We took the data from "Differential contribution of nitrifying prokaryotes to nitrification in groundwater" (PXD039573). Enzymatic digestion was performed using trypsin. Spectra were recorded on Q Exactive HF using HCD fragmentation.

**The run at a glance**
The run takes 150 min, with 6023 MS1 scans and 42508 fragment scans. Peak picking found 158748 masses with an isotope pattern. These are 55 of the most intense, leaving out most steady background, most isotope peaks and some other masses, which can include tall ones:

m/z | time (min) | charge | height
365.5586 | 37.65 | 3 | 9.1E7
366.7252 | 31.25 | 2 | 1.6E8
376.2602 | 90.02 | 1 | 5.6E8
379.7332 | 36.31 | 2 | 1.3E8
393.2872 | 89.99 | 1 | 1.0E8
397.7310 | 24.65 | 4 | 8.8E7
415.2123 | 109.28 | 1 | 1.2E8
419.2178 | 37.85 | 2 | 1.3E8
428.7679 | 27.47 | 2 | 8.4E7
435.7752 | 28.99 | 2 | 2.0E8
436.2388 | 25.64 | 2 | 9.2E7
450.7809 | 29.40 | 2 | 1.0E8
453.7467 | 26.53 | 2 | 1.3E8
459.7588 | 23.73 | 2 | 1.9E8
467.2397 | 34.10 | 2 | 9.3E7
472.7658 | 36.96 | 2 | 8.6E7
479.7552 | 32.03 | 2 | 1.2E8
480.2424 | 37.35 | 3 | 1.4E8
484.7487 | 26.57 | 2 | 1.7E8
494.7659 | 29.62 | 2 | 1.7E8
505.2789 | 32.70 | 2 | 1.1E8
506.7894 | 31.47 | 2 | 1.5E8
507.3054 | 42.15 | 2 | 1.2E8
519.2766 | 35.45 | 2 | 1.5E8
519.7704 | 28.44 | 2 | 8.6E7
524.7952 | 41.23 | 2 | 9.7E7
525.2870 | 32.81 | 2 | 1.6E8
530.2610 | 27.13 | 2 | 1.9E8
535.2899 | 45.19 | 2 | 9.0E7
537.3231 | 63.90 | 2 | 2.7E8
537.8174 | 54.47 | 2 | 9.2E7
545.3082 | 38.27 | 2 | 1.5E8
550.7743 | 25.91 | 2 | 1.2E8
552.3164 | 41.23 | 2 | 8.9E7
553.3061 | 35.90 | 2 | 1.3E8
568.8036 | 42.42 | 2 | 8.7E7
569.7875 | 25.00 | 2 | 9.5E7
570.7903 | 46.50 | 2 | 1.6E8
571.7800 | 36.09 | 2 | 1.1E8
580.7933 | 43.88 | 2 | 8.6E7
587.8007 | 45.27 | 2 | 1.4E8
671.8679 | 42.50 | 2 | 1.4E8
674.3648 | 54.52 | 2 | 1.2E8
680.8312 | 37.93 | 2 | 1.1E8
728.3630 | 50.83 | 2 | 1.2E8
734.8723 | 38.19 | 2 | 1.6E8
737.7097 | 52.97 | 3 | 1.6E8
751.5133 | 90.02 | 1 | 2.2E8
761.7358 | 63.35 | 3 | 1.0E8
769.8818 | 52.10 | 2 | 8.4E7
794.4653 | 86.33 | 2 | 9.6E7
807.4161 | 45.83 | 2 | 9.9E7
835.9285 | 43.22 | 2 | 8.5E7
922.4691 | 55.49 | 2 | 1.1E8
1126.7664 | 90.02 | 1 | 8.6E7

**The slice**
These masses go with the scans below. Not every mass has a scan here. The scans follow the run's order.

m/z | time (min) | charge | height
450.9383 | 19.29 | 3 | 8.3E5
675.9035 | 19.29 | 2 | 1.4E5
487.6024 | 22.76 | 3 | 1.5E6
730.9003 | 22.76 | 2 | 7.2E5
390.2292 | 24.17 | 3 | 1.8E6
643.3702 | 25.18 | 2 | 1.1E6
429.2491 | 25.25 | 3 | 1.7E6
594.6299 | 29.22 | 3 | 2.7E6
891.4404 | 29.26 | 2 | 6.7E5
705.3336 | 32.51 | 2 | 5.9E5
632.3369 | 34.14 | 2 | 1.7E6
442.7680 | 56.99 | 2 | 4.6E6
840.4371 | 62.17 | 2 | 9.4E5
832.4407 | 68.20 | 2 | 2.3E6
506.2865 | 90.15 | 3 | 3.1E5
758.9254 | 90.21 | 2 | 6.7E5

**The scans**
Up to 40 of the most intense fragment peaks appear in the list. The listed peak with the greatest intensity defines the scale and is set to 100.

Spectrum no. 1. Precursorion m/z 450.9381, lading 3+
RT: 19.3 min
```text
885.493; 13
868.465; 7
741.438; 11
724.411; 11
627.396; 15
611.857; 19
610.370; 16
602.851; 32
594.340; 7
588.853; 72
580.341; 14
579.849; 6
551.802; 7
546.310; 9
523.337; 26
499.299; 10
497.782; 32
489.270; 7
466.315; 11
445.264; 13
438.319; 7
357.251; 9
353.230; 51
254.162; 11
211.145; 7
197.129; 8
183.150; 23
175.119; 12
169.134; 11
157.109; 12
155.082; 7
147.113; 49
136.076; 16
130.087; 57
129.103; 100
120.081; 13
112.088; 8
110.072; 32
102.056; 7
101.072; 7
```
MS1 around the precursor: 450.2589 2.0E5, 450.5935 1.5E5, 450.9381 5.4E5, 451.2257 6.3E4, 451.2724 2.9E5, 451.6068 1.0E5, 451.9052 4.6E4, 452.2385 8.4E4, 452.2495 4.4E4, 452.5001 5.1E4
Sequence: RPVLGSNNRPLK (high, 99%)
Fragment ions:
```text
885.493; 13 (y8)
868.465; 7 (y8-NH3)
741.438; 11 (y6)
724.411; 11 (b7)
627.396; 15 (y5)
611.857; 19 (?)
610.370; 16 (b6)
602.851; 32 (b11++)
594.340; 7 (b11-NH3++)
588.853; 72 (y11-H2O++)
580.341; 14 (?)
579.849; 6 (?)
551.802; 7 (?)
546.310; 9 (b10++)
523.337; 26 (b5)
499.299; 10 (?)
497.782; 32 (b9++)
489.270; 7 (b9-NH3++)
466.315; 11 (b4)
445.264; 13 (precursor-NH3+++)
438.319; 7 (a4)
357.251; 9 (y3)
353.230; 51 (b3)
254.162; 11 (b2)
211.145; 7 (internal-PL)
197.129; 8 (internal-PV)
183.150; 23 (internal-PL-CO)
175.119; 12 (?)
169.134; 11 (internal-PV-CO)
157.109; 12 (?)
155.082; 7 (?)
147.113; 49 (y1)
136.076; 16 (?)
130.087; 57 (y1-NH3)
129.103; 100 (y1-H2O)
120.081; 13 (?)
112.088; 8 (imm. R-NH3)
110.072; 32 (?)
102.056; 7 (?)
101.072; 7 (?)
```

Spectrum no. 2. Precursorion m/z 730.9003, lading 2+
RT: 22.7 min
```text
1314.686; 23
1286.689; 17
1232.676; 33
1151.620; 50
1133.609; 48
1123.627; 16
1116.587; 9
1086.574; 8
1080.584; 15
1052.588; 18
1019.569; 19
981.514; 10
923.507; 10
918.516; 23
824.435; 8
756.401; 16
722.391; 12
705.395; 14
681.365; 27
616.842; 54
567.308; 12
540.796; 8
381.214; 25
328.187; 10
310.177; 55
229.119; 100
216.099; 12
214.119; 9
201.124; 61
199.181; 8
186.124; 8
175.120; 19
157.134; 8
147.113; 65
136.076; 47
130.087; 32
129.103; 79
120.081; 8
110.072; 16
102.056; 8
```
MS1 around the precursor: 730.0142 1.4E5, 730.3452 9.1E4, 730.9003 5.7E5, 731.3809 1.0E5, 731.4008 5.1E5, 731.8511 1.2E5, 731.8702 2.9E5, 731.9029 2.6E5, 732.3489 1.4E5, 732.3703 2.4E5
Sequence: VEVNTGRPQVAYK (high, 99%)
Fragment ions:
```text
1314.686; 23 (b12)
1286.689; 17 (a12)
1232.676; 33 (y11)
1151.620; 50 (b11)
1133.609; 48 (y10)
1123.627; 16 (a11)
1116.587; 9 (y10-NH3)
1086.574; 8 (?)
1080.584; 15 (b10)
1052.588; 18 (a10)
1019.569; 19 (y9)
981.514; 10 (b9)
923.507; 10 (?)
918.516; 23 (y8)
824.435; 8 (?)
756.401; 16 (b7)
722.391; 12 (precursor-NH3++)
705.395; 14 (y6)
681.365; 27 (y12++)
616.842; 54 (y11++)
567.308; 12 (y10++)
540.796; 8 (b10++)
381.214; 25 (y3)
328.187; 10 (b3)
310.177; 55 (y2)
229.119; 100 (b2)
216.099; 12 (internal-NT)
214.119; 9 (internal-VN)
201.124; 61 (a2)
199.181; 8 (?)
186.124; 8 (internal-VN-CO)
175.120; 19 (?)
157.134; 8 (?)
147.113; 65 (y1)
136.076; 47 (imm. Y)
130.087; 32 (y1-NH3)
129.103; 79 (y1-H2O)
120.081; 8 (?)
110.072; 16 (?)
102.056; 8 (imm. E)
```

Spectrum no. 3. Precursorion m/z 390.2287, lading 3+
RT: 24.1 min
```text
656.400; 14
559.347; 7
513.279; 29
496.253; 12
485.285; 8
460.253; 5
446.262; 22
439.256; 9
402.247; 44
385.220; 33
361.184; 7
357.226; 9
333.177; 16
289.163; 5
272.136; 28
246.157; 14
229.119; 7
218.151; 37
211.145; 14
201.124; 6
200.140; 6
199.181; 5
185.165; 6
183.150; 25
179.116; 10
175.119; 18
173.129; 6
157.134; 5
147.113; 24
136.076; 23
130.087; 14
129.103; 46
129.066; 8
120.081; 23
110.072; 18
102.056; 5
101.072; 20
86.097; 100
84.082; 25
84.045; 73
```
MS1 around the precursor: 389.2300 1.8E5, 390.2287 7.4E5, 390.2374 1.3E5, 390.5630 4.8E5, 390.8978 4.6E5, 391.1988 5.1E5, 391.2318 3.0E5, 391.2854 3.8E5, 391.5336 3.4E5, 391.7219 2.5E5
Sequence: RDIQPILDAK (low, 50%) or RDLQPIIDAK (low, 50%)
Fragment ions for the first candidate:
```text
656.400; 14 (y6)
559.347; 7 (y5)
513.279; 29 (b4)
496.253; 12 (b4-NH3)
485.285; 8 (a4)
460.253; 5 (?)
446.262; 22 (y4)
439.256; 9 (internal-PILD)
402.247; 44 (?)
385.220; 33 (b3)
361.184; 7 (?)
357.226; 9 (a3)
333.177; 16 (y3)
289.163; 5 (?)
272.136; 28 (b2)
246.157; 14 (?)
229.119; 7 (internal-DI)
218.151; 37 (y2)
211.145; 14 (internal-PI)
201.124; 6 (y2-NH3)
200.140; 6 (y2-H2O)
199.181; 5 (?)
185.165; 6 (?)
183.150; 25 (internal-PI-CO)
179.116; 10 (?)
175.119; 18 (?)
173.129; 6 (?)
157.134; 5 (?)
147.113; 24 (y1)
136.076; 23 (?)
130.087; 14 (y1-NH3)
129.103; 46 (y1-H2O)
129.066; 8 (?)
120.081; 23 (?)
110.072; 18 (?)
102.056; 5 (?)
101.072; 20 (imm. Q)
86.097; 100 (imm. L/I)
84.082; 25 (imm. K-NH3)
84.045; 73 (imm. Q-NH3)
```

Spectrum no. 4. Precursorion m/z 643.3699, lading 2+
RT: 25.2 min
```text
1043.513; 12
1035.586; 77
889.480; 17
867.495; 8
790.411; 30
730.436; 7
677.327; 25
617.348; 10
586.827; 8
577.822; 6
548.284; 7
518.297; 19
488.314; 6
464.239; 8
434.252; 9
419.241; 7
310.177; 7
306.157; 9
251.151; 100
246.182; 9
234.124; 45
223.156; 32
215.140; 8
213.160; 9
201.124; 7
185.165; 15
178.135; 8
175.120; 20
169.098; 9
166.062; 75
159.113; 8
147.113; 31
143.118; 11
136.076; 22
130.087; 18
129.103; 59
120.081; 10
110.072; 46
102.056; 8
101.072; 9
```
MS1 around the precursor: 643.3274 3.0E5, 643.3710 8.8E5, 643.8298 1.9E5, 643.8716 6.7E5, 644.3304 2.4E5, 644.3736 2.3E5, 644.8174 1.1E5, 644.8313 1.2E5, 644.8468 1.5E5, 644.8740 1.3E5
Sequence: IHPAHIEEIVK (high, 99%)
Fragment ions:
```text
1043.513; 12 (?)
1035.586; 77 (y9)
889.480; 17 (?)
867.495; 8 (y7)
790.411; 30 (?)
730.436; 7 (y6)
677.327; 25 (internal-PAHIEE)
617.348; 10 (y5)
586.827; 8 (y10++)
577.822; 6 (y10-H2O++)
548.284; 7 (internal-PAHIE)
518.297; 19 (y9++)
488.314; 6 (y4)
464.239; 8 (b8++)
434.252; 9 (y7++)
419.241; 7 (b4)
310.177; 7 (?)
306.157; 9 (internal-HPA)
251.151; 100 (b2)
246.182; 9 (y2)
234.124; 45 (?)
223.156; 32 (a2)
215.140; 8 (?)
213.160; 9 (internal-IV)
201.124; 7 (?)
185.165; 15 (internal-IV-CO)
178.135; 8 (?)
175.120; 20 (?)
169.098; 9 (internal-PA)
166.062; 75 (?)
159.113; 8 (?)
147.113; 31 (y1)
143.118; 11 (?)
136.076; 22 (?)
130.087; 18 (y1-NH3)
129.103; 59 (y1-H2O)
120.081; 10 (?)
110.072; 46 (imm. H)
102.056; 8 (imm. E)
101.072; 9 (?)
```

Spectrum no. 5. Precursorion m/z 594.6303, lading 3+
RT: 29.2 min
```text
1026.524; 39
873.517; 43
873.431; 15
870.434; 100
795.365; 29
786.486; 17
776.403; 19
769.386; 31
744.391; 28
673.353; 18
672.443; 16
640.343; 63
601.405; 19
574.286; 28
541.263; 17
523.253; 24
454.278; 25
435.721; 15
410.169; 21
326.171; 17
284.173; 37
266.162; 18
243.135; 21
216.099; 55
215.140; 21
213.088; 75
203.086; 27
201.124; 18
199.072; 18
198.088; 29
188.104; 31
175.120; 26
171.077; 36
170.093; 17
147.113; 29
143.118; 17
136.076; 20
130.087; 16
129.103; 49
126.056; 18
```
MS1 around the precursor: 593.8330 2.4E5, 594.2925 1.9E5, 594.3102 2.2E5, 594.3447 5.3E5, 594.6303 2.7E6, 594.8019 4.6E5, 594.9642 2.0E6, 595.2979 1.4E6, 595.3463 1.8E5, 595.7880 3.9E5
Sequence: QSPDISQGVSE[Methyl]GEGLHK (low, 60%) or something unlisted (low, 40%)
Fragment ions:
```text
1026.524; 39 (y10)
873.517; 43 (?)
873.431; 15 (?)
870.434; 100 (y8)
795.365; 29 (b8-H2O)
786.486; 17 (?)
776.403; 19 (?)
769.386; 31 (?)
744.391; 28 (?)
673.353; 18 (?)
672.443; 16 (?)
640.343; 63 (y6)
601.405; 19 (?)
574.286; 28 (?)
541.263; 17 (b5)
523.253; 24 (b5-H2O)
454.278; 25 (y4)
435.721; 15 (y8++)
410.169; 21 (b4-H2O)
326.171; 17 (internal-PDI)
284.173; 37 (y2)
266.162; 18 (y2-H2O)
243.135; 21 (?)
216.099; 55 (b2)
215.140; 21 (?)
213.088; 75 (internal-PD)
203.086; 27 (?)
201.124; 18 (internal-IS)
199.072; 18 (b2-NH3)
198.088; 29 (b2-H2O)
188.104; 31 (a2)
175.120; 26 (?)
171.077; 36 (?)
170.093; 17 (?)
147.113; 29 (y1)
143.118; 17 (?)
136.076; 20 (?)
130.087; 16 (y1-NH3)
129.103; 49 (y1-H2O)
126.056; 18 (?)
```

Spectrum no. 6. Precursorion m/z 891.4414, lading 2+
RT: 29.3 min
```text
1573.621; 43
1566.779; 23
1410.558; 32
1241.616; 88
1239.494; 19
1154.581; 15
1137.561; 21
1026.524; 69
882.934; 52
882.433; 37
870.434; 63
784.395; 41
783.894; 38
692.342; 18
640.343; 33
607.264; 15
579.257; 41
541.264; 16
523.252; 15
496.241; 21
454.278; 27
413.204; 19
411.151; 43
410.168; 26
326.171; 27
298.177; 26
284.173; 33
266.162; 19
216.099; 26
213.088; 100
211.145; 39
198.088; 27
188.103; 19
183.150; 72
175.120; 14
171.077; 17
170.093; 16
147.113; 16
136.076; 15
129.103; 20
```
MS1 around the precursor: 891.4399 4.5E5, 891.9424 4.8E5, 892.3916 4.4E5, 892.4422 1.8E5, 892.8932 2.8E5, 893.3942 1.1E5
Sequence: QSPDISQGVSE[Methyl]GEGLHK (fairly high, 85%) or something unlisted (very low, 15%)
Fragment ions:
```text
1573.621; 43 (?)
1566.779; 23 (y15)
1410.558; 32 (?)
1241.616; 88 (y12)
1239.494; 19 (?)
1154.581; 15 (y11)
1137.561; 21 (y11-NH3)
1026.524; 69 (y10)
882.934; 52 (precursor-NH3++)
882.433; 37 (precursor-H2O++)
870.434; 63 (y8)
784.395; 41 (y15++ isotope)
783.894; 38 (y15++)
692.342; 18 (?)
640.343; 33 (y6)
607.264; 15 (?)
579.257; 41 (?)
541.264; 16 (b5)
523.252; 15 (b5-H2O)
496.241; 21 (?)
454.278; 27 (y4)
413.204; 19 (internal-SPDI)
411.151; 43 (b4-NH3)
410.168; 26 (b4-H2O)
326.171; 27 (internal-PDI)
298.177; 26 (?)
284.173; 33 (y2)
266.162; 19 (y2-H2O)
216.099; 26 (b2)
213.088; 100 (internal-PD)
211.145; 39 (?)
198.088; 27 (b2-H2O)
188.103; 19 (a2)
183.150; 72 (?)
175.120; 14 (?)
171.077; 17 (?)
170.093; 16 (?)
147.113; 16 (y1)
136.076; 15 (?)
129.103; 20 (y1-H2O)
```

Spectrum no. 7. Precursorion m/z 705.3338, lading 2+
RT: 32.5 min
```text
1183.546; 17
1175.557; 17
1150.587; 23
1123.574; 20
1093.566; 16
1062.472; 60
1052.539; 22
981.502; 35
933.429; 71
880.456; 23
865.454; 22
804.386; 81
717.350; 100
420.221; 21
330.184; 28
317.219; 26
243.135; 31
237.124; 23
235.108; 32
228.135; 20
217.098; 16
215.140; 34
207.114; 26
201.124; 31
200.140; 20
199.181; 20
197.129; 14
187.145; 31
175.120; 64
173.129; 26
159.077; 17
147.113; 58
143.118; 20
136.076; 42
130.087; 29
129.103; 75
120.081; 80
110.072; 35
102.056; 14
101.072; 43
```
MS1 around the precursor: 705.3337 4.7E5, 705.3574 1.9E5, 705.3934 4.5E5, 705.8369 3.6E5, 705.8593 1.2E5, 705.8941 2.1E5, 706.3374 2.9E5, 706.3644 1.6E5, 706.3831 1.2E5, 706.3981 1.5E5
Sequence: FSLEESPAESASR (high, 99%)
Fragment ions:
```text
1183.546; 17 (?)
1175.557; 17 (y11)
1150.587; 23 (?)
1123.574; 20 (?)
1093.566; 16 (?)
1062.472; 60 (y10)
1052.539; 22 (?)
981.502; 35 (?)
933.429; 71 (y9)
880.456; 23 (?)
865.454; 22 (?)
804.386; 81 (y8)
717.350; 100 (y7)
420.221; 21 (y4)
330.184; 28 (b3-H2O)
317.219; 26 (?)
243.135; 31 (internal-LE)
237.124; 23 (?)
235.108; 32 (b2)
228.135; 20 (?)
217.098; 16 (b2-H2O)
215.140; 34 (internal-LE-CO)
207.114; 26 (a2)
201.124; 31 (internal-SL)
200.140; 20 (?)
199.181; 20 (?)
197.129; 14 (?)
187.145; 31 (?)
175.120; 64 (y1)
173.129; 26 (internal-SL-CO)
159.077; 17 (internal-SA)
147.113; 58 (?)
143.118; 20 (?)
136.076; 42 (?)
130.087; 29 (?)
129.103; 75 (?)
120.081; 80 (imm. F)
110.072; 35 (?)
102.056; 14 (imm. E)
101.072; 43 (?)
```

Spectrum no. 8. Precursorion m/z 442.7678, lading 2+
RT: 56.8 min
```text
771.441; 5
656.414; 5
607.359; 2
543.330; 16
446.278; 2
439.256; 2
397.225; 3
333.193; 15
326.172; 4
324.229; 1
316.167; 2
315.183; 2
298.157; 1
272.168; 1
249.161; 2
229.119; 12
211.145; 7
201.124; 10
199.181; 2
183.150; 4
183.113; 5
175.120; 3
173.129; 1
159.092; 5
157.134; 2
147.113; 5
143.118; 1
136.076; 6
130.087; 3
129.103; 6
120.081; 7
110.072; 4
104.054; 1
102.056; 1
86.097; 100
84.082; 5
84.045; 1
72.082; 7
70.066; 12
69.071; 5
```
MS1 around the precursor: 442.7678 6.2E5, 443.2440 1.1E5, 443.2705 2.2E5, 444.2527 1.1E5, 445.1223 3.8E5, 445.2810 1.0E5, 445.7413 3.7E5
Sequence: IDLPLWK (low, 40%) or IDLLPWK (very low, 35%) or something unlisted (very low, 25%)
Fragment ions for the first candidate:
```text
771.441; 5 (y6)
656.414; 5 (y5)
607.359; 2 (?)
543.330; 16 (y4)
446.278; 2 (y3)
439.256; 2 (b4)
397.225; 3 (internal-PLW)
333.193; 15 (y2)
326.172; 4 (internal-DLP)
324.229; 1 (internal-LPL)
316.167; 2 (y2-NH3)
315.183; 2 (y2-H2O)
298.157; 1 (?)
272.168; 1 (y4++)
249.161; 2 (?)
229.119; 12 (b2)
211.145; 7 (internal-LP)
201.124; 10 (a2)
199.181; 2 (?)
183.150; 4 (internal-LP-CO)
183.113; 5 (?)
175.120; 3 (?)
173.129; 1 (?)
159.092; 5 (imm. W)
157.134; 2 (?)
147.113; 5 (y1)
143.118; 1 (?)
136.076; 6 (?)
130.087; 3 (y1-NH3)
129.103; 6 (y1-H2O)
120.081; 7 (?)
110.072; 4 (?)
104.054; 1 (?)
102.056; 1 (?)
86.097; 100 (imm. L/I)
84.082; 5 (imm. K-NH3)
84.045; 1 (?)
72.082; 7 (?)
70.066; 12 (imm. P)
69.071; 5 (?)
```

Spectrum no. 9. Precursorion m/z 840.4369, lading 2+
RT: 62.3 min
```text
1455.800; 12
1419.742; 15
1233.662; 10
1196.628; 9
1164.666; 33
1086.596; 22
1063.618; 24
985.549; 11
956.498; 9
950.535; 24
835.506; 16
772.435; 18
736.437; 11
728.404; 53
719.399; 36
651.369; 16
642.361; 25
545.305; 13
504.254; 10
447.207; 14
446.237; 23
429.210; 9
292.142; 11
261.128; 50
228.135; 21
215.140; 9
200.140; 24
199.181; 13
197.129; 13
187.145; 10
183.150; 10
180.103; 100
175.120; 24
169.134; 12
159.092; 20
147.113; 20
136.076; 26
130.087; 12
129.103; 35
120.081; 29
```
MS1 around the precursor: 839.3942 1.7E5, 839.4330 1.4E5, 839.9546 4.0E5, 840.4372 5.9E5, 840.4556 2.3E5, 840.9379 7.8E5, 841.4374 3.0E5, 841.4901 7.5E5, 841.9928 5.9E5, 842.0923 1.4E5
Sequence: IM[Oxidation]WFTNVNLVNNAK (high, 99%)
Fragment ions:
```text
1455.800; 12 (?)
1419.742; 15 (y12)
1233.662; 10 (y11)
1196.628; 9 (?)
1164.666; 33 (?)
1086.596; 22 (y10)
1063.618; 24 (?)
985.549; 11 (y9)
956.498; 9 (?)
950.535; 24 (?)
835.506; 16 (?)
772.435; 18 (y7)
736.437; 11 (?)
728.404; 53 (?)
719.399; 36 (?)
651.369; 16 (?)
642.361; 25 (?)
545.305; 13 (y5)
504.254; 10 (?)
447.207; 14 (b3)
446.237; 23 (y4)
429.210; 9 (y4-NH3)
292.142; 11 (?)
261.128; 50 (b2)
228.135; 21 (?)
215.140; 9 (?)
200.140; 24 (y2-H2O)
199.181; 13 (?)
197.129; 13 (b2-CH4SO)
187.145; 10 (?)
183.150; 10 (?)
180.103; 100 (?)
175.120; 24 (?)
169.134; 12 (?)
159.092; 20 (imm. W)
147.113; 20 (y1)
136.076; 26 (?)
130.087; 12 (y1-NH3)
129.103; 35 (y1-H2O)
120.081; 29 (imm. F)
```

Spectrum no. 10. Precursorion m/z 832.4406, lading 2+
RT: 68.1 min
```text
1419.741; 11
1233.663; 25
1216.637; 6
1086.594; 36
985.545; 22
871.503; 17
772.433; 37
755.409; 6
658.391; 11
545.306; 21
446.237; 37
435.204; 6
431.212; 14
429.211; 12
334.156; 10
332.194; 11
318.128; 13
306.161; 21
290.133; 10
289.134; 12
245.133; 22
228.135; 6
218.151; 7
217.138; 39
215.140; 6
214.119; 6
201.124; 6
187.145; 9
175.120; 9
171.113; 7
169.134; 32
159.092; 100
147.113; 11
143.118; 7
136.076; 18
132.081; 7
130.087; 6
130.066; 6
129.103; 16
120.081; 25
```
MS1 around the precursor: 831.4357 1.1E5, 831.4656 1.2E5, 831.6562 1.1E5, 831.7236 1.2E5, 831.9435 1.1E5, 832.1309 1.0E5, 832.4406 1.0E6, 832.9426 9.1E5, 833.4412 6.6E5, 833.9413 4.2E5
Relative to scan 9, the neutral mass is about 15.99 Da lighter. The peaks in common include scan 9's y1, y4, y5, y7, y9, y10, y11 and y12. Shifted by that mass: that scan's b2 to 245.133, b3 to 431.212.
Sequence: IMWFTNVNLVNNAK (high, 99%)
Fragment ions:
```text
1419.741; 11 (y12)
1233.663; 25 (y11)
1216.637; 6 (y11-NH3)
1086.594; 36 (y10)
985.545; 22 (y9)
871.503; 17 (y8)
772.433; 37 (y7)
755.409; 6 (y7-NH3)
658.391; 11 (y6)
545.306; 21 (y5)
446.237; 37 (y4)
435.204; 6 (internal-WFT)
431.212; 14 (b3)
429.211; 12 (y4-NH3)
334.156; 10 (internal-WF)
332.194; 11 (y3)
318.128; 13 (internal-MW)
306.161; 21 (internal-WF-CO)
290.133; 10 (internal-MW-CO)
289.134; 12 (?)
245.133; 22 (b2)
228.135; 6 (internal-NL)
218.151; 7 (y2)
217.138; 39 (a2)
215.140; 6 (?)
214.119; 6 (internal-NV)
201.124; 6 (y2-NH3)
187.145; 9 (?)
175.120; 9 (?)
171.113; 7 (?)
169.134; 32 (?)
159.092; 100 (imm. W)
147.113; 11 (y1)
143.118; 7 (?)
136.076; 18 (?)
132.081; 7 (?)
130.087; 6 (y1-NH3)
130.066; 6 (?)
129.103; 16 (y1-H2O)
120.081; 25 (imm. F)
```

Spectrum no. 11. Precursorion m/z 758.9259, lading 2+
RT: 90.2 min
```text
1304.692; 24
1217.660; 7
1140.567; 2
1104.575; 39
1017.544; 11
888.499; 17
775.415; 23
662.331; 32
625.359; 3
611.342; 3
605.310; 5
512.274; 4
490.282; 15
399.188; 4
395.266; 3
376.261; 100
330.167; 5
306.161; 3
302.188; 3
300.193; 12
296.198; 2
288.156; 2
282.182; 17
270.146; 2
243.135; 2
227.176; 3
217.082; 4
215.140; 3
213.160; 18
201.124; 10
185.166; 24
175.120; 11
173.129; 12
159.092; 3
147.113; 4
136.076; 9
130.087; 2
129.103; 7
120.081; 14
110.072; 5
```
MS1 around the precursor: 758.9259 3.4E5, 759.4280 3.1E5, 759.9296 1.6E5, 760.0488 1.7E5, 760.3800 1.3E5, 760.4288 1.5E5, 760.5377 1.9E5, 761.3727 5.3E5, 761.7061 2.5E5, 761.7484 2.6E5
Sequence: VLSISELLGDAIMR (high, 99%)
Fragment ions:
```text
1304.692; 24 (y12)
1217.660; 7 (y11)
1140.567; 2 (?)
1104.575; 39 (y10)
1017.544; 11 (y9)
888.499; 17 (y8)
775.415; 23 (y7)
662.331; 32 (y6)
625.359; 3 (?)
611.342; 3 (b6-H2O)
605.310; 5 (y5)
512.274; 4 (?)
490.282; 15 (y4)
399.188; 4 (?)
395.266; 3 (b4-H2O)
376.261; 100 (?)
330.167; 5 (internal-ISE)
306.161; 3 (y2)
302.188; 3 (?)
300.193; 12 (b3)
296.198; 2 (?)
288.156; 2 (internal-SIS)
282.182; 17 (b3-H2O)
270.146; 2 (internal-SIS-H2O)
243.135; 2 (internal-EL)
227.176; 3 (internal-LL)
217.082; 4 (internal-SE)
215.140; 3 (internal-EL-CO)
213.160; 18 (b2)
201.124; 10 (internal-LS)
185.166; 24 (a2)
175.120; 11 (y1)
173.129; 12 (internal-LS-CO)
159.092; 3 (?)
147.113; 4 (?)
136.076; 9 (?)
130.087; 2 (?)
129.103; 7 (?)
120.081; 14 (?)
110.072; 5 (?)
```

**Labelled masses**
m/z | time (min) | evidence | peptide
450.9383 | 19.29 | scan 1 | RPVLGSNNRPLK
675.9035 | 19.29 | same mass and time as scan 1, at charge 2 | RPVLGSNNRPLK
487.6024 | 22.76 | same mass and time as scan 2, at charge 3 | VEVNTGRPQVAYK
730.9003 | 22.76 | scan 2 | VEVNTGRPQVAYK
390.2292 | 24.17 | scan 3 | RDIQPILDAK (I or L uncertain)
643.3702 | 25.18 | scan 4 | IHPAHIEEIVK
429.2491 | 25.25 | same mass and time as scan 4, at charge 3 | IHPAHIEEIVK
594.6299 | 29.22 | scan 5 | QSPDISQGVSE[Methyl]GEGLHK (uncertain)
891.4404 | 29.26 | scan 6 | QSPDISQGVSE[Methyl]GEGLHK
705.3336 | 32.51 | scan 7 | FSLEESPAESASR
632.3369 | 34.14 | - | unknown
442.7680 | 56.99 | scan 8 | IDLPLWK (only a guess)
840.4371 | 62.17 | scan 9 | IM[Oxidation]WFTNVNLVNNAK
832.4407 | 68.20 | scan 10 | IMWFTNVNLVNNAK
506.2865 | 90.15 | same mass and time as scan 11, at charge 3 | VLSISELLGDAIMR
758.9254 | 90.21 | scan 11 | VLSISELLGDAIMR